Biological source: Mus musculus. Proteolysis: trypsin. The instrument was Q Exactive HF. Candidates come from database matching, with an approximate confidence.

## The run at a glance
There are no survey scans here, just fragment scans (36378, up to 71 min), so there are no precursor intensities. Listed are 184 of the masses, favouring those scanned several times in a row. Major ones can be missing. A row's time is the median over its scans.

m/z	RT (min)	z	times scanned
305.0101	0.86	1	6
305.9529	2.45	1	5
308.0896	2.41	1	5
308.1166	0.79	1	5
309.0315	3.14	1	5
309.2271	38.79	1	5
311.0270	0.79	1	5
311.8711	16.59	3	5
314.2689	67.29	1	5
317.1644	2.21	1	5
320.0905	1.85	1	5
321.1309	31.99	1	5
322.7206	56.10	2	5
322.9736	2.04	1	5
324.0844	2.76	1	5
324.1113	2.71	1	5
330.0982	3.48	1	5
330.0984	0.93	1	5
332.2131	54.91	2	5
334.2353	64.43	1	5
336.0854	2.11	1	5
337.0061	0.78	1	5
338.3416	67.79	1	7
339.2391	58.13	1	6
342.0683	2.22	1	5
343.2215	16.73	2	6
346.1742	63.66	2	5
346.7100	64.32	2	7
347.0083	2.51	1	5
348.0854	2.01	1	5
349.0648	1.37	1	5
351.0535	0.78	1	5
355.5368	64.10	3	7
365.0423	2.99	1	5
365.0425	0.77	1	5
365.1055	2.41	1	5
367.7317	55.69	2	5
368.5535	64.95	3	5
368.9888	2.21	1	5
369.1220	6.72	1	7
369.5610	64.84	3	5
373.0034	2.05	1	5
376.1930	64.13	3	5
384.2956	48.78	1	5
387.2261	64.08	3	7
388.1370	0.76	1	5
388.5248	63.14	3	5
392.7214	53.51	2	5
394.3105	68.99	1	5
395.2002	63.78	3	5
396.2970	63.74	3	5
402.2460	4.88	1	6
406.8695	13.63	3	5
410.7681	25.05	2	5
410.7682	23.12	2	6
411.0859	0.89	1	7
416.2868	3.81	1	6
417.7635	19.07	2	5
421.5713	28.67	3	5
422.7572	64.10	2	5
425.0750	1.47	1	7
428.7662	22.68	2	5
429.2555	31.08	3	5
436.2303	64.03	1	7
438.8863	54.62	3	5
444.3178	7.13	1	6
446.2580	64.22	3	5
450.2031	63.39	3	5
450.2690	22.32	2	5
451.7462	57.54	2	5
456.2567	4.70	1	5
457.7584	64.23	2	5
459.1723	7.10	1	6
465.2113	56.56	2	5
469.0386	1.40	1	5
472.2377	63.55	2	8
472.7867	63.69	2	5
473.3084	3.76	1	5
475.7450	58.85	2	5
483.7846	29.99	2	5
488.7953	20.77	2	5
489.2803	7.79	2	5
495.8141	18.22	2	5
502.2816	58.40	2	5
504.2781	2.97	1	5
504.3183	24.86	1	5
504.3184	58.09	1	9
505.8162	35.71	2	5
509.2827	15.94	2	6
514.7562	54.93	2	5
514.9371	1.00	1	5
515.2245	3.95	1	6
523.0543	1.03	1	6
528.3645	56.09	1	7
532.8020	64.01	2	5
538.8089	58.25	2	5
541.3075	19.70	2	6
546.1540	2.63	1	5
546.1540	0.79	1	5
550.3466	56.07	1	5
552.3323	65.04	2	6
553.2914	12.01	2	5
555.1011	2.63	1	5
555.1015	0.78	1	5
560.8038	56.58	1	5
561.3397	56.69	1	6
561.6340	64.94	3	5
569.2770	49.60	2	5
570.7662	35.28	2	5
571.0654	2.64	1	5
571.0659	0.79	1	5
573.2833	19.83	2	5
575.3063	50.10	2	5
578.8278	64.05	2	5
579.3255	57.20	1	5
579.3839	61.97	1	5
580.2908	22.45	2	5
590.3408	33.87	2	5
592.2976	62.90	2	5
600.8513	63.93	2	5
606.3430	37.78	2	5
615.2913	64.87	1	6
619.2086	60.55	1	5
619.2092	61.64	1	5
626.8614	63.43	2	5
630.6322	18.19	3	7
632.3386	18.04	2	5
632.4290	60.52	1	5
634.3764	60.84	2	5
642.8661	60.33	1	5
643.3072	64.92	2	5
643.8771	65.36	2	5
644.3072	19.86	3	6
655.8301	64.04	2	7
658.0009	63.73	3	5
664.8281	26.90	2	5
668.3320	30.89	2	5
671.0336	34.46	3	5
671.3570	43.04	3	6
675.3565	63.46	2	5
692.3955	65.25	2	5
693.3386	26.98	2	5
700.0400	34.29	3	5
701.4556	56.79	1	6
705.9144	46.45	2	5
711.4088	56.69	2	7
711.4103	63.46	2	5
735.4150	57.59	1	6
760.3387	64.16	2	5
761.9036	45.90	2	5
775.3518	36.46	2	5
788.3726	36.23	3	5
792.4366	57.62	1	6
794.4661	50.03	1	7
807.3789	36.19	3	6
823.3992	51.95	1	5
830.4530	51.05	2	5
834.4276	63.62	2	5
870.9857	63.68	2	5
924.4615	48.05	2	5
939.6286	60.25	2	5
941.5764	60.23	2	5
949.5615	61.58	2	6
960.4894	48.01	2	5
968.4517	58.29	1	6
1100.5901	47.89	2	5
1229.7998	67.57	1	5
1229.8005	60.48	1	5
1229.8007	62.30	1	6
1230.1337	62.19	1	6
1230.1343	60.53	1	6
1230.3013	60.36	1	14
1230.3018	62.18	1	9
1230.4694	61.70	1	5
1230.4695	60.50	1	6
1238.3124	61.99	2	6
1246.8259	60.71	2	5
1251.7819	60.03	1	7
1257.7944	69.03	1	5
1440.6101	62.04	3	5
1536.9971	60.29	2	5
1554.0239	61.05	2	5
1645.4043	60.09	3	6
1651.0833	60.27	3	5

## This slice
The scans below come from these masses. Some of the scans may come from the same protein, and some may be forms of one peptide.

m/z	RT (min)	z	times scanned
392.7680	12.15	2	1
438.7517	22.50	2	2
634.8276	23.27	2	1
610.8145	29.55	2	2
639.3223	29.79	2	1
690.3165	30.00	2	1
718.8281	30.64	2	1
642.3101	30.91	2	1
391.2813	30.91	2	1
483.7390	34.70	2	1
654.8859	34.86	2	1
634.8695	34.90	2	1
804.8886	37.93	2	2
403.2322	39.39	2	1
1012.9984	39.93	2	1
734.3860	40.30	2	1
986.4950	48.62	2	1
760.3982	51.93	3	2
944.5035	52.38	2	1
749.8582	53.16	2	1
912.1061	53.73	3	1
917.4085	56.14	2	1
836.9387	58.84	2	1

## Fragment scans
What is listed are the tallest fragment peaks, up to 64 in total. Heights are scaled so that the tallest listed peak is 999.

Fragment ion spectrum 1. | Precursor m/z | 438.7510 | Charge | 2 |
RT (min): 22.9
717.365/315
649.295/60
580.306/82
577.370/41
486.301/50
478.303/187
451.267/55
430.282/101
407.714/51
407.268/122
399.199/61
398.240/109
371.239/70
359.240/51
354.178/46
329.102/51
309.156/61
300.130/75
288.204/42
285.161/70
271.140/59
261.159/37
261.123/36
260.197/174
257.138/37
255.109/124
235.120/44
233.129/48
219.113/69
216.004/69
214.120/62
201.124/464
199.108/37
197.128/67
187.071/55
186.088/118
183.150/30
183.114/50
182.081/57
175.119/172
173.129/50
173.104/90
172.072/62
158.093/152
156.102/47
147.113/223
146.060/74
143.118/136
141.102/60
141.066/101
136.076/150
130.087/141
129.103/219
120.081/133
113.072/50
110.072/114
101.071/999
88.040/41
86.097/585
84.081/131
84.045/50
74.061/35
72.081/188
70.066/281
Explained peaks: y1 +K (147.113); y2 +L (260.197); y3 +F (407.268); y4 +A (478.303); y5 +V (577.370); b2 +(+57.02)-AG (186.088); b3 +N (300.130); b4 +V (399.199); y1-18 (129.103); y1-17 (130.087); a1 (101.071); a2 (158.093); internal GN (172.072); internal NV (214.120); internal AF (219.113); internal FL (261.159); internal GNV (271.140); immonium V (72.081); immonium K-17 (84.081); immonium L/I (86.097); immonium F (120.081)
Top hit: (+57.02)-AGNVAFLK - 70%

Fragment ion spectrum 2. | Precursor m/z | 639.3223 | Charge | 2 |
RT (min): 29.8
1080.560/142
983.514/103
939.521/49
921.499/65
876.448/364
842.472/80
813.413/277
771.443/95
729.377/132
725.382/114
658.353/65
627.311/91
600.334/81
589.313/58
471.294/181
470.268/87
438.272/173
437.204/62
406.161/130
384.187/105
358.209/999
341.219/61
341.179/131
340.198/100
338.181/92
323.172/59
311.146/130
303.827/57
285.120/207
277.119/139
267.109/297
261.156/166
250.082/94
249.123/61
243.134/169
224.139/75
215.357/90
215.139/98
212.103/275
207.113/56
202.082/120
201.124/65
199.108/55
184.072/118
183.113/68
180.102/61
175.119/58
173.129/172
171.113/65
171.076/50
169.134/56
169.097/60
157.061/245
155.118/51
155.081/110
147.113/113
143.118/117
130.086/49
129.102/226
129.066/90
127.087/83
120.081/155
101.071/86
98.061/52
Explained peaks: y1 +K (147.113); y2 +N (261.156); y3 +P (358.209); y4 +L (471.294); y5 +E (600.334); y6 +E (729.377); y7 +F (876.448); b2 +(+57.02)-GS (202.082); y1-18 (129.102); y1-17 (130.086); y3-18 (340.198); y3-17 (341.179); b2-18 (184.072); b3-18 (285.120); b4-18 (384.187); internal FEE (406.161); immonium F (120.081)
Top hit: (+57.02)-GSTVFEELPNK - 70%

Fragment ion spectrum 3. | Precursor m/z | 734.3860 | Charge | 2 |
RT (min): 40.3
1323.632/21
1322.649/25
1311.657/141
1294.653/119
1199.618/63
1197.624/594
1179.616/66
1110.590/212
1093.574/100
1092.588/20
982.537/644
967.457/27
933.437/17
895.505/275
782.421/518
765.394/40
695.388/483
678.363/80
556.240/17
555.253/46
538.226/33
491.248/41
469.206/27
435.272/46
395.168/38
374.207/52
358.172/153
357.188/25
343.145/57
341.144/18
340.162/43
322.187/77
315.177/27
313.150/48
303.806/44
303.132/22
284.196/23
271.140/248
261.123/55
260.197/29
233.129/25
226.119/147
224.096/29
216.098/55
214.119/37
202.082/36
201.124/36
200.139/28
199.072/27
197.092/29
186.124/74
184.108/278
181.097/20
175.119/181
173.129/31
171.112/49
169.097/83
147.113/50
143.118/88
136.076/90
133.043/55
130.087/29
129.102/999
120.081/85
Explained peaks: y1 +R (175.119); y2 +F (322.187); y3 +L (435.272); y5 +PY (695.388); y6 +S (782.421); y7 +L (895.505); y8 +S (982.537); y9 +Q (1110.590); y10 +S (1197.624); b2 +(+57.02)-VN (271.140); b3 +S (358.172); y5-17 (678.363); y6-17 (765.394); y9-18 (1092.588); y9-17 (1093.574); y10-18 (1179.616); y11-17 (1294.653); b3-18 (340.162); b3-17 (341.144); b4-17 (469.206); b5-18 (555.253); b5-17 (556.240); a1 (129.102); internal SL-28 (173.129); internal SL (201.124); internal NS (202.082); internal SQ (216.098); internal PY-28 (233.129); internal PY (261.123); internal SQS (303.132); internal PYL (374.207); immonium F (120.081); immonium Y (136.076)
Top hit: (+57.02)-VNSQSLSPYLFR - 65%

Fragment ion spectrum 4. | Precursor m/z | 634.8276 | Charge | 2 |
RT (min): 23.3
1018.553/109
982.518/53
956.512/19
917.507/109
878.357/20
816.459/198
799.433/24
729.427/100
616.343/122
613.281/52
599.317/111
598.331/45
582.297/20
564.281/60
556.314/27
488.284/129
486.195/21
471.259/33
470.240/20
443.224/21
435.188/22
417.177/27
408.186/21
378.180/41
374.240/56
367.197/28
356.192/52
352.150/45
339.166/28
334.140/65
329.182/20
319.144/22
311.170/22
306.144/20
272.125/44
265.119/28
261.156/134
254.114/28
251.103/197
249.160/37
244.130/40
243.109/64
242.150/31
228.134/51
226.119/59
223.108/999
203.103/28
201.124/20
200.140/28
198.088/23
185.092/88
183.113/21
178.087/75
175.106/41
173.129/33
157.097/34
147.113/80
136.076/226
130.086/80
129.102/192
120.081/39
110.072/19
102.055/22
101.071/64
Explained peaks: y1 +K (147.113); y2 +N (261.156); y3 +L (374.240); y4 +N (488.284); y5 +Q (616.343); y6 +I (729.427); y7 +S (816.459); y8 +T (917.507); y9 +T (1018.553); b2 +SY (251.103); b3 +T (352.150); y1-18 (129.102); y1-17 (130.086); y2-17 (244.130); y4-17 (471.259); y5-17 (599.317); y7-17 (799.433); b3-18 (334.140); b4-18 (435.188); a2 (223.108); internal SI-28 (173.129); internal TT-28 (175.106); internal SI-18 (183.113); internal TT-18 (185.092); internal NL-28 (200.140); internal SI (201.124); internal TT (203.103); internal NL (228.134); internal IQ (242.150); internal QN (243.109); internal YT (265.119); internal SIQ-18 (311.170); internal SIQ (329.182); internal IQN (356.192); internal SIQN (443.224); internal QNLN (470.240); immonium Q (101.071); immonium Y (136.076)
Top hit: SYTTSIQNLNK - 99%

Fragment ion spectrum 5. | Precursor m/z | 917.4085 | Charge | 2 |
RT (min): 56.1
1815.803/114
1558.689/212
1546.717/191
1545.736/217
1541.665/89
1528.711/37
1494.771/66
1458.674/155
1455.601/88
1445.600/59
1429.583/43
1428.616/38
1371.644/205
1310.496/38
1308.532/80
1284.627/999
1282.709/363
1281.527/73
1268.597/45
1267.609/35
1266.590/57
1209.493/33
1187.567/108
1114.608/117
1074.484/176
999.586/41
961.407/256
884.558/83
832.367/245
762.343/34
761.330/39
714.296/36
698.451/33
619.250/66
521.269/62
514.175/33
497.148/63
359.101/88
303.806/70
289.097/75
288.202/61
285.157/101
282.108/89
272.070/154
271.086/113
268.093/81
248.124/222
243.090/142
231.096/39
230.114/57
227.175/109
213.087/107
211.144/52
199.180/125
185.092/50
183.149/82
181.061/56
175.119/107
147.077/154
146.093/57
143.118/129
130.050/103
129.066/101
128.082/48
Explained peaks: no ion series assigned
Top hit: no peptide assigned

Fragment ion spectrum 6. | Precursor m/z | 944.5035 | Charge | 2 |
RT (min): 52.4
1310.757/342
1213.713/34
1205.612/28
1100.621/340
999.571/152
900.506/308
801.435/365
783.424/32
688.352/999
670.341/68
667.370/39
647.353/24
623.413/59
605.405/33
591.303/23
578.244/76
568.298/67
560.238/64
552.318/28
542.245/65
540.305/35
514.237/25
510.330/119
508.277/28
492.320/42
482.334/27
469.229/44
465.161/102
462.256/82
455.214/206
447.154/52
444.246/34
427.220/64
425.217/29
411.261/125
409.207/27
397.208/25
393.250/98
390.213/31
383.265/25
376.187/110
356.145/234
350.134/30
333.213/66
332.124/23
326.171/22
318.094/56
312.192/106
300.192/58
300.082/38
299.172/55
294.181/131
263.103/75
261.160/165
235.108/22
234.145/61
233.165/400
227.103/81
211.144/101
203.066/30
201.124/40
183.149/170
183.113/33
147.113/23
Explained peaks: y1 +K (147.113); y2 +S (234.145); y3 +V (333.213); y4 +E (462.256); y5 +E (591.303); y6 +P (688.352); y7 +L (801.435); y8 +V (900.506); y9 +V (999.571); y10 +T (1100.621); y11 +I (1213.713); y12 +P (1310.757); b2 +LF (261.160); b3 +D (376.187); b5 +SD (578.244); y4-18 (444.246); y6-18 (670.341); y7-18 (783.424); b5-18 (560.238); a2 (233.165); internal TV-18 (183.113); internal PI-28 (183.149); internal TV (201.124); internal DS (203.066); internal PI (211.144); internal PE (227.103); internal FD-28 (235.108); internal FD (263.103); internal PIT-18 (294.181); internal DSD-18 (300.082); internal TVV (300.192); internal PIT (312.192); internal DSD (318.094); internal DPI (326.171); internal FDS-18 (332.124); internal FDS (350.134); internal PEE (356.145); internal PITV (411.261); internal DPIT (427.220); internal PEEV (455.214); internal FDSD (465.161); internal LPEE (469.229); internal PITVV (510.330); internal PEEVS (542.245); internal PITVVL (623.413)
Top hit: LFDSDPITVVLPEEVSK - 99%

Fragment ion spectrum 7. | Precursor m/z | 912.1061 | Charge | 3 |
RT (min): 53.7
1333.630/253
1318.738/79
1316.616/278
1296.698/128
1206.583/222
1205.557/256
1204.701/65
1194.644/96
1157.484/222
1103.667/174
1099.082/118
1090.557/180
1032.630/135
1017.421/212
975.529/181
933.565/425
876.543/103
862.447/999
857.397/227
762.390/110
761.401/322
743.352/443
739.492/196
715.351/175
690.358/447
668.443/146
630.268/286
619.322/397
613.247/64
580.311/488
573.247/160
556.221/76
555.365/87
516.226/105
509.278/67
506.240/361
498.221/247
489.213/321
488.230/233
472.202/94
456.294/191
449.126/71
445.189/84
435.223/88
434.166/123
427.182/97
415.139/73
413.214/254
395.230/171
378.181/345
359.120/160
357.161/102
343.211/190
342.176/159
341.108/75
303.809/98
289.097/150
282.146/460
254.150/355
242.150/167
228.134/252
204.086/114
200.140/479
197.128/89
Explained peaks: y3 +C(+57.02)AK (378.181); y4 +Q (506.240); y5 +I (619.322); y6 +A (690.358); y7 +A (761.401); y8 +T (862.447); y9 +I (975.529); y10 +D (1090.557); y12 +QD (1333.630); b2 +(+57.02)-AV (228.134); b3 +N (342.176); b4 +A (413.214); b5 +C(+57.02) (573.247); b6 +G (630.268); b7 +I (743.352); b8 +N (857.397); b9 +C(+57.02) (1017.421); y4-18 (488.230); y4-17 (489.213); y12-17 (1316.616); y13-17^2+ (715.351); b5-17 (556.221); b6-17 (613.247); b11-18 (1157.484); a2 (200.140); internal LQ (242.150); internal QC(+57.02) (289.097); internal QDD (359.120); internal VNAC(+57.02) (445.189); internal LQDD (472.202)
Top hit: (+57.02)-AVNAC(+57.02)GINC(+57.02)SALLQDDITAAIQC(+57.02)AK - 75%

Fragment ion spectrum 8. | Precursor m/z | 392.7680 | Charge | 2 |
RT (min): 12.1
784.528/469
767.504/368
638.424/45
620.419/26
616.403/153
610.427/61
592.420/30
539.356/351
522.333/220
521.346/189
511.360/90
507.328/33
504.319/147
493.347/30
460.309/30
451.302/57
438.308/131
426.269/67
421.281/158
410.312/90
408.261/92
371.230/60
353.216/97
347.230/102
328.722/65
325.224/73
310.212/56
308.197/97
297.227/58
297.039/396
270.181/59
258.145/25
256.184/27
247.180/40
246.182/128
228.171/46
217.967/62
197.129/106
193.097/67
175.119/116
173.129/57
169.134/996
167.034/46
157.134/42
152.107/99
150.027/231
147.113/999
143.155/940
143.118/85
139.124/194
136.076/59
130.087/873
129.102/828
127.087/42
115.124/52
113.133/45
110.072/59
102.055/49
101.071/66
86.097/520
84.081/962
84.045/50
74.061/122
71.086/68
Explained peaks: y1 +K (147.113); y3 +LS (347.230); y4 +I (460.309); y6^2+ +VP (328.722); b2 +KV (228.171); b3 +P (325.224); b4 +I (438.308); b6 +LS (638.424); y1-18 (129.102); y1-17 (130.087); y5-18 (539.356); y5-18^2+ (270.181); b3-17 (308.197); b4-17 (421.281); b6-18 (620.419); a3 (297.227); a4 (410.312); a6 (610.427); parent (784.528); internal VPI (310.212); immonium K-17 (84.081); immonium L/I (86.097)
Top hit: KVPILSK - 75%; else KPISIVK - 5%

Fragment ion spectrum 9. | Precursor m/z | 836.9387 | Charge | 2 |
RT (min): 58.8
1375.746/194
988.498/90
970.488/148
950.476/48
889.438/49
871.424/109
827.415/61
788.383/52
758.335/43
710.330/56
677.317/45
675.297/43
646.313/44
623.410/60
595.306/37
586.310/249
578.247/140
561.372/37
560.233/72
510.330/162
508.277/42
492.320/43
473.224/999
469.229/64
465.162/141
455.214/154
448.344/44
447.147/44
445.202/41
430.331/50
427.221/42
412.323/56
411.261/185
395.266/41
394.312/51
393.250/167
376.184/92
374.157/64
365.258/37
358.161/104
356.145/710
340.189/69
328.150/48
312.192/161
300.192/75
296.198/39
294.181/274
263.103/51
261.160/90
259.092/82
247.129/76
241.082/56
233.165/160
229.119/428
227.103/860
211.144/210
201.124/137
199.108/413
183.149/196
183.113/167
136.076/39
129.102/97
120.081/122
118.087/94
Relative to scan 6, the neutral mass is about 215.13 Da lighter. Recurring here: scan 6's b2, b3 and b5. Moved by the same mass: that scan's y3 to 118.087 (y1 here), y4 to 247.129 (y2 here), y6 to 473.224 (y4 here), y7 to 586.310 (y5 here).
Explained peaks: y1 +V (118.087); y2 +E (247.129); y4 +PE (473.224); y5 +L (586.310); b2 +LF (261.160); b3 +D (376.184); b5 +SD (578.247); b6 +P (675.297); b7 +I (788.383); b8 +T (889.438); b9 +V (988.498); y2-18 (229.119); y3-18 (358.161); y4-18 (455.214); b5-18 (560.233); b8-18 (871.424); b9-18 (970.488); a2 (233.165); internal PIT-18 (294.181); internal TVV (300.192); internal PIT (312.192); internal LPE (340.189); internal PEE (356.145); internal PITV (411.261); internal DPIT (427.221); internal FDSD (465.162); internal LPEE (469.229); internal PITVV (510.330); internal PITVVL (623.410); immonium F (120.081)
Top hit: LFDSDPITVVLPEEV - 99%

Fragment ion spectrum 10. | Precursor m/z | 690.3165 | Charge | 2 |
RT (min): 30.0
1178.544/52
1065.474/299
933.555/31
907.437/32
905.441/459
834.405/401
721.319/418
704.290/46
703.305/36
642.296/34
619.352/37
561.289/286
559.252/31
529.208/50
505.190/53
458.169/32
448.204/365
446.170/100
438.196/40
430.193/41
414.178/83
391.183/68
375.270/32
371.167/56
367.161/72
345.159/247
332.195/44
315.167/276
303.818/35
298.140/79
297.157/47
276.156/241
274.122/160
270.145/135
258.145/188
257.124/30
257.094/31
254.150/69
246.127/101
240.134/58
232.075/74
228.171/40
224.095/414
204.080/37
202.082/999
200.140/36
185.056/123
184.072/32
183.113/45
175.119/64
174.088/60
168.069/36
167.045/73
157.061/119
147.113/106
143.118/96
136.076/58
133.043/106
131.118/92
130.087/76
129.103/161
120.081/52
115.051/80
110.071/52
Explained peaks: y1 +K (147.113); y2 +E (276.156); y3 +D (391.183); y4 +G (448.204); y5 +I (561.289); y6 +C(+57.02) (721.319); y7 +L (834.405); y8 +A (905.441); y9 +C(+57.02) (1065.474); b2 +SN (202.082); b3 +L (315.167); y1-18 (129.103); y1-17 (130.087); y2-18 (258.145); y4-18 (430.193); y6-18 (703.305); y6-17 (704.290); b2-18 (184.072); b2-17 (185.056); b3-18 (297.157); b3-17 (298.140); b4-17 (458.169); b5-17 (529.208); b6-17 (642.296); a2 (174.088); internal C(+57.02)A-28 (204.080); internal C(+57.02)A (232.075); internal LC(+57.02)-28 (246.127); internal LC(+57.02) (274.122); internal LC(+57.02)A (345.159); internal C(+57.02)IGD (446.170); internal C(+57.02)ALC(+57.02) (505.190); immonium C(cam) (133.043)
Top hit: SNLC(+57.02)ALC(+57.02)IGDEK - 99%

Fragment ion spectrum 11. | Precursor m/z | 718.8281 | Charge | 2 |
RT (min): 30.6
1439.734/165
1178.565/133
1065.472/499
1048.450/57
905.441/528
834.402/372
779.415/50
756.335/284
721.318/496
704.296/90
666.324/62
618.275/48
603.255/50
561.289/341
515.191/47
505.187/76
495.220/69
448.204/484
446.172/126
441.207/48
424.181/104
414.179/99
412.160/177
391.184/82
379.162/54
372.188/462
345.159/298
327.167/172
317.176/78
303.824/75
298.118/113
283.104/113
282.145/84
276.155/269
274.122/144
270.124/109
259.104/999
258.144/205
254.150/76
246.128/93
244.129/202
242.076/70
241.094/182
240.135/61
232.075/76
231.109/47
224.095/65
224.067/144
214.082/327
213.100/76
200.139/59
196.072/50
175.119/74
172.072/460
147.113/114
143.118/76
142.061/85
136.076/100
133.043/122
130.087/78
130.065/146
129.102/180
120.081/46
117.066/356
Compared with scan 10, this peptide measures about 57.02 Da heavier. Recurring here: that scan's y2, y3, y4, y5, y6, y7, y8 and y9. Moved by the same mass: that scan's b2 to 259.104, b3 to 372.188.
Explained peaks: y1 +K (147.113); y2 +E (276.155); y3 +D (391.184); y4 +G (448.204); y5 +I (561.289); y6 +C(+57.02) (721.318); y7 +L (834.402); y8 +A (905.441); y9 +C(+57.02) (1065.472); y10 +L (1178.565); b2 +(+57.02)-SN (259.104); b3 +L (372.188); b5 +C(+57.02)A (603.255); y1-18 (129.102); y1-17 (130.087); y2-18 (258.144); y6-17 (704.296); y9-17 (1048.450); b2-18 (241.094); b2-17 (242.076); b4-17 (515.191); a1 (117.066); a2 (231.109); internal C(+57.02)A (232.075); internal LC(+57.02)-28 (246.128); internal LC(+57.02) (274.122); internal LC(+57.02)A (345.159); internal C(+57.02)IGD (446.172); internal C(+57.02)ALC(+57.02) (505.187); immonium C(cam) (133.043)
Top hit: (+57.02)-SNLC(+57.02)ALC(+57.02)IGDEK - 70%

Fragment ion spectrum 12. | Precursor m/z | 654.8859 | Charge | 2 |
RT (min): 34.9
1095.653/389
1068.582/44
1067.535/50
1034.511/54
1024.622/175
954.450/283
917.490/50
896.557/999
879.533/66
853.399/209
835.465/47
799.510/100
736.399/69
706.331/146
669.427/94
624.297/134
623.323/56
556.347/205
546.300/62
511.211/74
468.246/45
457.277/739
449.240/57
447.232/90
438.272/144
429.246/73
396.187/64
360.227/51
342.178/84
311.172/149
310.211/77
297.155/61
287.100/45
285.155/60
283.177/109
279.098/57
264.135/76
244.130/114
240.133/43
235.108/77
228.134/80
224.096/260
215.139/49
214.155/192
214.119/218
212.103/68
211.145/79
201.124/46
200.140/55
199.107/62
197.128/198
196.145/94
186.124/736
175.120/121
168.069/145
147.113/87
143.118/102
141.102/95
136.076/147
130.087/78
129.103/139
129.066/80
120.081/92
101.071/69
Explained peaks: y1 +R (175.120); y7 (799.510); y8 +P (896.557); y10 +GA (1024.622); y11 +A (1095.653); b2 +(+57.02)-GV (214.119); b3 +A (285.155); b4 +G (342.178); y8-17 (879.533); a2 (186.124); internal VAG (228.134); internal AGAP (297.155)
Top hit: (+57.02)-GVAGAPPTVTLLR - 65%

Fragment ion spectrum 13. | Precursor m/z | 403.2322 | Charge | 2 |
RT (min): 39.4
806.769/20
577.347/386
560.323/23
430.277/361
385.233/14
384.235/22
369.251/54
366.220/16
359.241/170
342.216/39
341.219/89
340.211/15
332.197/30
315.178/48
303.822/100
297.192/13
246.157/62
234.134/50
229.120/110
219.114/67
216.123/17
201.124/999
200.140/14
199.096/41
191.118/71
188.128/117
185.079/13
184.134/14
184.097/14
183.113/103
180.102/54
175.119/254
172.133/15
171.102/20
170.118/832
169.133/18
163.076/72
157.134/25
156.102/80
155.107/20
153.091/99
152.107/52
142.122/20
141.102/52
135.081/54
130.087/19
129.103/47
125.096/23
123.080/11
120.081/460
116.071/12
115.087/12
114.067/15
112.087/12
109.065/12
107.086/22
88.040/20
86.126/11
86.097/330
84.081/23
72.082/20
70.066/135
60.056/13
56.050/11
Explained peaks: y1 +R (175.119); y2 +A (246.157); y3 +L (359.241); y4 +A (430.277); y5 +F (577.347); b2 +DL (229.120); y3-17 (342.216); y5-17 (560.323); a1 (88.040); a2 (201.124); internal FA-28 (191.118); internal FA (219.114); internal LFA (332.197); immonium L/I (86.097); immonium R-17 (112.087); immonium F (120.081)
Top hit: DLFALAR - 95%

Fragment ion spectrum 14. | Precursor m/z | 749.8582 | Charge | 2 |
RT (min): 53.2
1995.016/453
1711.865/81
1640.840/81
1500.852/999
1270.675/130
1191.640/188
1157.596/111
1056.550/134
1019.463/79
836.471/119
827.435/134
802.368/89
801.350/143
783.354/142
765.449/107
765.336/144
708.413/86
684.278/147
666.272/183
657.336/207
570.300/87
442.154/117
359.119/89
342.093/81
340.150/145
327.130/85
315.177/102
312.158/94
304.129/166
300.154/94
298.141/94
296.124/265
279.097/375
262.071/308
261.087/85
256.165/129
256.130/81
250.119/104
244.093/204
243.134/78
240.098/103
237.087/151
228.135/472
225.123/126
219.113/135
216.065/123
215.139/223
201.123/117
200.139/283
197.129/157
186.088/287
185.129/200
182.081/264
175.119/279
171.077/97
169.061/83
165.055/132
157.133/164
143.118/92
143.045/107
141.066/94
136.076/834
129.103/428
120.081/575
Explained peaks: y1 +Y (182.081); y2 +N (296.124); b2 +EL (243.134); b7 (801.350); b9 +FA (1019.463); y2-17 (279.097); b2-18 (225.123); b3-18 (340.150); b6-18 (684.278); b7-18 (783.354); a2 (215.139); internal ALA (256.165); internal DQD (359.119); immonium F (120.081); immonium Y (136.076)
Top hit: ELDQDTVFALANY - 90%

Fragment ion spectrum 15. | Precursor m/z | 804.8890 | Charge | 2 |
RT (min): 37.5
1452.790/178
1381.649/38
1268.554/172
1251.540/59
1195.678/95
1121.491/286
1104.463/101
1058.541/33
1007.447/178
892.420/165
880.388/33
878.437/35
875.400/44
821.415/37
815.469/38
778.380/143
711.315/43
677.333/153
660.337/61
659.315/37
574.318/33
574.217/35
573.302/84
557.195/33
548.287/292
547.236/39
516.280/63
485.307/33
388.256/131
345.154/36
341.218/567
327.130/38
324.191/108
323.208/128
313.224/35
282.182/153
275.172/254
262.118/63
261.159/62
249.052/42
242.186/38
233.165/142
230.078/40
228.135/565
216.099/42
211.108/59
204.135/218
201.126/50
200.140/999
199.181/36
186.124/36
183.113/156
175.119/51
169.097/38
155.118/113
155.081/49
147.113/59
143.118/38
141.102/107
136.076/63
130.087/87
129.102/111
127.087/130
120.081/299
Explained peaks: no ion series assigned
Top hit: no confident match

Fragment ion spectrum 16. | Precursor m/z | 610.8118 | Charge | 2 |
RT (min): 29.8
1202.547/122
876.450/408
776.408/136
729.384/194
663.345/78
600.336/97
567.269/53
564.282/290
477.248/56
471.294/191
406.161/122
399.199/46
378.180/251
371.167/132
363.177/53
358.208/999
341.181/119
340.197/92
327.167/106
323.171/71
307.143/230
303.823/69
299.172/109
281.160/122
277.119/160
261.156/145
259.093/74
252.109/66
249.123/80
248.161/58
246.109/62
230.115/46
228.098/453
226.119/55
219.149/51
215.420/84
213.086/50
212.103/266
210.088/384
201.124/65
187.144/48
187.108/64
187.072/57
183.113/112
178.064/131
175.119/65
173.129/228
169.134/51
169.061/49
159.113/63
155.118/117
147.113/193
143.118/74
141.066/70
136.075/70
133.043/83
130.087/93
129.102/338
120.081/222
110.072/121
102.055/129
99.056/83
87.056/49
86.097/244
Explained peaks: y1 +K (147.113); y2 +N (261.156); y3 +P (358.208); y4 +L (471.294); y5 +E (600.336); y6 +E (729.384); y7 +F (876.450); b3 +GST (246.109); y1-18 (129.102); y1-17 (130.087); y3-18 (340.197); y3-17 (341.181); b3-18 (228.098); b4-18 (327.167); internal FEE (406.161); immonium L/I (86.097); immonium N (87.056); immonium E (102.055); immonium F (120.081)
Top hit: GSTVFEELPNK - 99%

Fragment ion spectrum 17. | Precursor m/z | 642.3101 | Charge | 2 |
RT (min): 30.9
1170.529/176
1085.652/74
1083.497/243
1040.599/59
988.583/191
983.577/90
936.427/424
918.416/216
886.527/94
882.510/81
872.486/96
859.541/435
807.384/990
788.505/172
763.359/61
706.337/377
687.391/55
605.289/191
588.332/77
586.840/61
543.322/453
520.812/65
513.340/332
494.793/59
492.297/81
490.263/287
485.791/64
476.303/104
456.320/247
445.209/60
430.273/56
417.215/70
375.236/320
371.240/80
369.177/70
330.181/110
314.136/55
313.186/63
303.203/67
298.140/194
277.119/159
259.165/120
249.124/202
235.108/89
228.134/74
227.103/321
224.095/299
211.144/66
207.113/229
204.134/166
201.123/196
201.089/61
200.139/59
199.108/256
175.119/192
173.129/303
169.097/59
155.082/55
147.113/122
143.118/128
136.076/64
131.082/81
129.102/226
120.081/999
Explained peaks: y1 +R (175.119); y3 +SL (375.236); y4 +D (490.263); y5 +D (605.289); y6 +T (706.337); y7 +T (807.384); y8 +E (936.427); y9 +F (1083.497); y10 +S (1170.529); b2 +LS (201.123); y8-18 (918.416); b3-18 (330.181); a2 (173.129); internal SF-28 (207.113); internal SF (235.108); internal FE-28 (249.124); internal FE (277.119); immonium F (120.081)
Top hit: LSFETTDDSLR - 99%

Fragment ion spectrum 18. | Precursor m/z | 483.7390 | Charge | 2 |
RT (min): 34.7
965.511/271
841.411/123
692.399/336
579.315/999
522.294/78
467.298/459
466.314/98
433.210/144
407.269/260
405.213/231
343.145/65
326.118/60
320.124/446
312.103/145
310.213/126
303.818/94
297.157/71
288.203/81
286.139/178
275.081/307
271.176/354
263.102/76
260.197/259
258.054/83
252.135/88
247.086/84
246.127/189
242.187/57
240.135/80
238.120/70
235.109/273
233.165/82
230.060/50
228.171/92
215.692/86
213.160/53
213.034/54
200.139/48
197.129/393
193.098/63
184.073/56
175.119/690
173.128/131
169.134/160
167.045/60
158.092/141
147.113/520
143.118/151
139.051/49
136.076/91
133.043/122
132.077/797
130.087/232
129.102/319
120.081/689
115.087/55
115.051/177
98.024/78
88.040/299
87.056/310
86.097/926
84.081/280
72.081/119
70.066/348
Explained peaks: y1 +K (147.113); y2 +L (260.197); y3 +F (407.269); y4 +D (522.294); y5 +G (579.315); y6 +I (692.399); b2 +NC(+57.02) (275.081); y1-18 (129.102); y1-17 (130.087); y2-18 (242.187); b2-17 (258.054); a1 (87.056); a2 (247.086); internal IGD (286.139); internal GDF (320.124); internal IGDF (433.210); immonium K-17 (84.081); immonium L/I (86.097); immonium D (88.040); immonium F (120.081); immonium C(cam) (133.043)
Top hit: NC(+57.02)IGDFLK - 99%

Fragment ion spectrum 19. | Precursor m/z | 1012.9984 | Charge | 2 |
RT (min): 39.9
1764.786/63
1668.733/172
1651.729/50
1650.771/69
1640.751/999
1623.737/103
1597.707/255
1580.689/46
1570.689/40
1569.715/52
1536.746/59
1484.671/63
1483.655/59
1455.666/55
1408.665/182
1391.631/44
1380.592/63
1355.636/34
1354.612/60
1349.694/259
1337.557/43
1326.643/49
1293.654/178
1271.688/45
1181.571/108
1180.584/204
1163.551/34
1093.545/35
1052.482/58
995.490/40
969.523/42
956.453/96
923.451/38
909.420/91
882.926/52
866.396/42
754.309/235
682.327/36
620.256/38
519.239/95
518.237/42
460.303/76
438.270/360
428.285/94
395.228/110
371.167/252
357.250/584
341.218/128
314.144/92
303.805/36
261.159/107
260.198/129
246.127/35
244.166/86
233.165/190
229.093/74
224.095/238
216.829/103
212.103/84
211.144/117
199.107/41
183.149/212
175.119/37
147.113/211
Explained peaks: y1 +K (147.113); y2 +L (260.198); y3 +P (357.250); y4 +A (428.285); y8 (923.451); y10 +GI (1093.545); y11 +S (1180.584); y12 +L (1293.654); y13 +D (1408.665); y15 +GA (1536.746); y16 +N (1650.771); y17^2+ +N (882.926); y18^2+ +F (956.453); b2 +IF (261.159); b13 (1354.612); b14 +E (1483.655); b15 +N (1597.707); b16 +A (1668.733); y11-17 (1163.551); b15-17 (1580.689); b16-17 (1651.729); a2 (233.165); a14 (1455.666); a15 (1569.715); a16 (1640.751)
Top hit: IFNNGADLSGITEENAPLK and a sodium ion in place of a proton (+21.982 Da), position not fixed by the fragments - 90%

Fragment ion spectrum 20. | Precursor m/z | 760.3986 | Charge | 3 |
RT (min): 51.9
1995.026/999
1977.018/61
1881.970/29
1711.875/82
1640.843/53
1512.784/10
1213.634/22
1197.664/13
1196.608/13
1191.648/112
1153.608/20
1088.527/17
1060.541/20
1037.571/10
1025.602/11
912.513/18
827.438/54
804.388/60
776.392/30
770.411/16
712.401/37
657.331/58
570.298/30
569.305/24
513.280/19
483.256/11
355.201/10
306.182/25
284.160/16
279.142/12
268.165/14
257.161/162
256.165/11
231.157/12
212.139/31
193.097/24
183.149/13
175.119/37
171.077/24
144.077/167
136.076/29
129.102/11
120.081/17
Explained peaks: y19 (1881.970); y20 +I (1995.026); y1-18 (129.102); y20-18 (1977.018); b18-18^2+ (827.438); b19-17 (1711.875); immonium F (120.081)
Top hit: GPAGIGRTGRGMGGLFSVGETTAK as its M+2 isotope - 30%; else IDVYLYEVDIKPDKC(+57.02)PRR - 15%

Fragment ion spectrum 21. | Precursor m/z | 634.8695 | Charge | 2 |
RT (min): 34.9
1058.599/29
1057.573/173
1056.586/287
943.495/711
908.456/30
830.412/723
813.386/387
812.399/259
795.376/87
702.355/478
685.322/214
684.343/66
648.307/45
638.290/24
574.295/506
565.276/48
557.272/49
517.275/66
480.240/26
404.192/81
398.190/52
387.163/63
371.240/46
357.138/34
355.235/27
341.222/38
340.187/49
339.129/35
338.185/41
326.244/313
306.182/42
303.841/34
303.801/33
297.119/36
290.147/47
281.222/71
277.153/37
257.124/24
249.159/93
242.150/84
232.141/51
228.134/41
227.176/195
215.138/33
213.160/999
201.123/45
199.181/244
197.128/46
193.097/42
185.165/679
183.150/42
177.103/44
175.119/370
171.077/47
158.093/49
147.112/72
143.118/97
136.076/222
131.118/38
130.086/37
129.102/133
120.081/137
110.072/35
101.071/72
Explained peaks: y1 +R (175.119); y2 +D (290.147); y3 +N (404.192); y4 +L (517.275); y5 +G (574.295); y6 +Q (702.355); y7 +Q (830.412); y8 +L (943.495); y9 +L (1056.586); b2 +VL (213.160); b3 +L (326.244); y1-17 (158.093); y3-17 (387.163); y5-17 (557.272); y6-18 (684.343); y6-17 (685.322); y7-18 (812.399); y7-17 (813.386); a2 (185.165); internal LL-28 (199.181); internal LL (227.176); internal LN (228.134); internal LQ (242.150); internal QQ (257.124); internal LLQ (355.235); immonium Q (101.071)
Top hit: VLLLQQGLNDR - 99%

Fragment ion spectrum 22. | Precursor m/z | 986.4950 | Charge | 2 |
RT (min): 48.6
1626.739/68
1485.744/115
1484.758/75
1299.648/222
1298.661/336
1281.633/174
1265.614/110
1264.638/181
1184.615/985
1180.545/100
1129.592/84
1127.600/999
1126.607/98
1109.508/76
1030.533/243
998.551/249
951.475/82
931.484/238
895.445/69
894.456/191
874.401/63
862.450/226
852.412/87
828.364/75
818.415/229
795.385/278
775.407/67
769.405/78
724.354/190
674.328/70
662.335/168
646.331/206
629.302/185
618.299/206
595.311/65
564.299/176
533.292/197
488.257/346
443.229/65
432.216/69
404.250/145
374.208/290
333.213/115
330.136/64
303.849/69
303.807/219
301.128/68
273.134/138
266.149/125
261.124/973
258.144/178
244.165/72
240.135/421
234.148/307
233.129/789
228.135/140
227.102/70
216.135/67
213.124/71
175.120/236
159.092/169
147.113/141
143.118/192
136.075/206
Explained peaks: y1 +K (147.113); y2 +S (234.148); y3 +V (333.213); y4 +A (404.250); y5 +E (533.292); y6 +E (662.335); y8 +SL (862.450); y10 +PA (1030.533); y11 +P (1127.600); y11^2+ (564.299); y12 +G (1184.615); y13 +N (1298.661); b2 +PY (261.124); b3 +L (374.208); b4 +N (488.257); b5 +W (674.328); y2-18 (216.135); y13-17 (1281.633); b7-17 (828.364); b11-17 (1180.545); a2 (233.129); a5 (646.331); internal LN (228.135); internal AVS-18 (240.135); internal AVS (258.144); internal PPA (266.149); internal NW-28 (273.134); internal NW (301.128); internal PPASLE (595.311); immonium Y (136.075); immonium W (159.092)
Top hit: PYLNWNGPPASLEEAVSK - 99%

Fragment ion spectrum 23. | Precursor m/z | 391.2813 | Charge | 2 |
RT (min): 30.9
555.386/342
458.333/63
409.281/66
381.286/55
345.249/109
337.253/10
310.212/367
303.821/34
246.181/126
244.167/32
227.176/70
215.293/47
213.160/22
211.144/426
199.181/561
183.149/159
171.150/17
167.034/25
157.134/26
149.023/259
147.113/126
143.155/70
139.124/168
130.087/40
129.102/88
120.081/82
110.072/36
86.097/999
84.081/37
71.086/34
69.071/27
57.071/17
Explained peaks: y1 +K (147.113); y2 +V (246.181); y3 +V (345.249); y4 +L (458.333); y5 +P (555.386); b2 +II (227.176); y1-18 (129.102); y1-17 (130.087); a2 (199.181); internal IP-28 (183.149); internal IP (211.144); internal LV (213.160); internal PLV (310.212); internal PLVV (409.281); immonium K-17 (84.081); immonium L/I (86.097)
Top hit: IIPLVVK - 85%

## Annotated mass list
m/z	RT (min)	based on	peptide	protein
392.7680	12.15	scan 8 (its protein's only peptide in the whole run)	KVPILSK (uncertain)	Med12l, if the peptide is right (rests on one peptide)
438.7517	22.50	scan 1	(+57.02)-AGNVAFLK (uncertain)	Ltf, if the peptide is right
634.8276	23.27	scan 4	SYTTSIQNLNK	Ltf
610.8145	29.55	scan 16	GSTVFEELPNK	Ltf
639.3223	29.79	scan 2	(+57.02)-GSTVFEELPNK (uncertain)	Ltf, if the peptide is right
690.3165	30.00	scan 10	SNLC(+57.02)ALC(+57.02)IGDEK	Ltf
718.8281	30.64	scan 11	(+57.02)-SNLC(+57.02)ALC(+57.02)IGDEK (uncertain)	Ltf, if the peptide is right
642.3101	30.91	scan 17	LSFETTDDSLR	Hnrnpa3
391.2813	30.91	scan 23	IIPLVVK	Cand1 (or a close relative)
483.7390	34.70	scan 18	NC(+57.02)IGDFLK	Cand1
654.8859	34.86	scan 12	(+57.02)-GVAGAPPTVTLLR (uncertain)	Lrp1, if the peptide is right
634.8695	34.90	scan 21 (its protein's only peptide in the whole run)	VLLLQQGLNDR	Ncapg (rests on one peptide)
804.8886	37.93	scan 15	unknown	-
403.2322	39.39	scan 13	DLFALAR	Afg3l2
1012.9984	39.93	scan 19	IFNNGADLSGITEENAPLK + a sodium ion in place of a proton (+21.982 Da) (site open)	Serpina1b (or a close relative)
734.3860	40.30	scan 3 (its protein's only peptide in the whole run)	(+57.02)-VNSQSLSPYLFR (uncertain)	Spp2, if the peptide is right (rests on one peptide)
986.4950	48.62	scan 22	PYLNWNGPPASLEEAVSK	Ltf
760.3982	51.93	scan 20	GPAGIGRTGRGMGGLFSVGETTAK as its M+2 isotope (only a guess)	Afg3l2, if the peptide is right
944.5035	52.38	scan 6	LFDSDPITVVLPEEVSK	Clu
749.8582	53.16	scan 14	ELDQDTVFALANY	Serpina1b
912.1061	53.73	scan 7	(+57.02)-AVNAC(+57.02)GINC(+57.02)SALLQDDITAAIQC(+57.02)AK (uncertain)	Lyz2, if the peptide is right
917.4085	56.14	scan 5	unknown	-
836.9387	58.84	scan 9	LFDSDPITVVLPEEV	Clu

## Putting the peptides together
- Scans 4, 10, 16 and 22: 4 peptides of Lactotransferrin (Ltf, P08071). These scans cover residues 152-169, 229-239, 341-351 and 517-528 of its 707 residues. Scans 1, 2 and 11 may belong here too.
- Scans 6 and 9: 2 peptides of Clusterin (Clu, Q06890). These scans cover residues 408-424 of its 448 residues.
- Scans 14 and 19: 2 peptides of Alpha-1-antitrypsin 1-2 (Serpina1b, P22599). These scans cover residues 193-205 and 329-347 of its 413 residues. 1 of the peptides could also come from a close relative.
- Scans 18 and 23: 2 peptides of Cullin-associated NEDD8-dissociated protein 1 (Cand1, Q6ZQ38). These scans cover residues 256-262 and 1006-1013 of its 1230 residues. 1 of the peptides could also come from a close relative.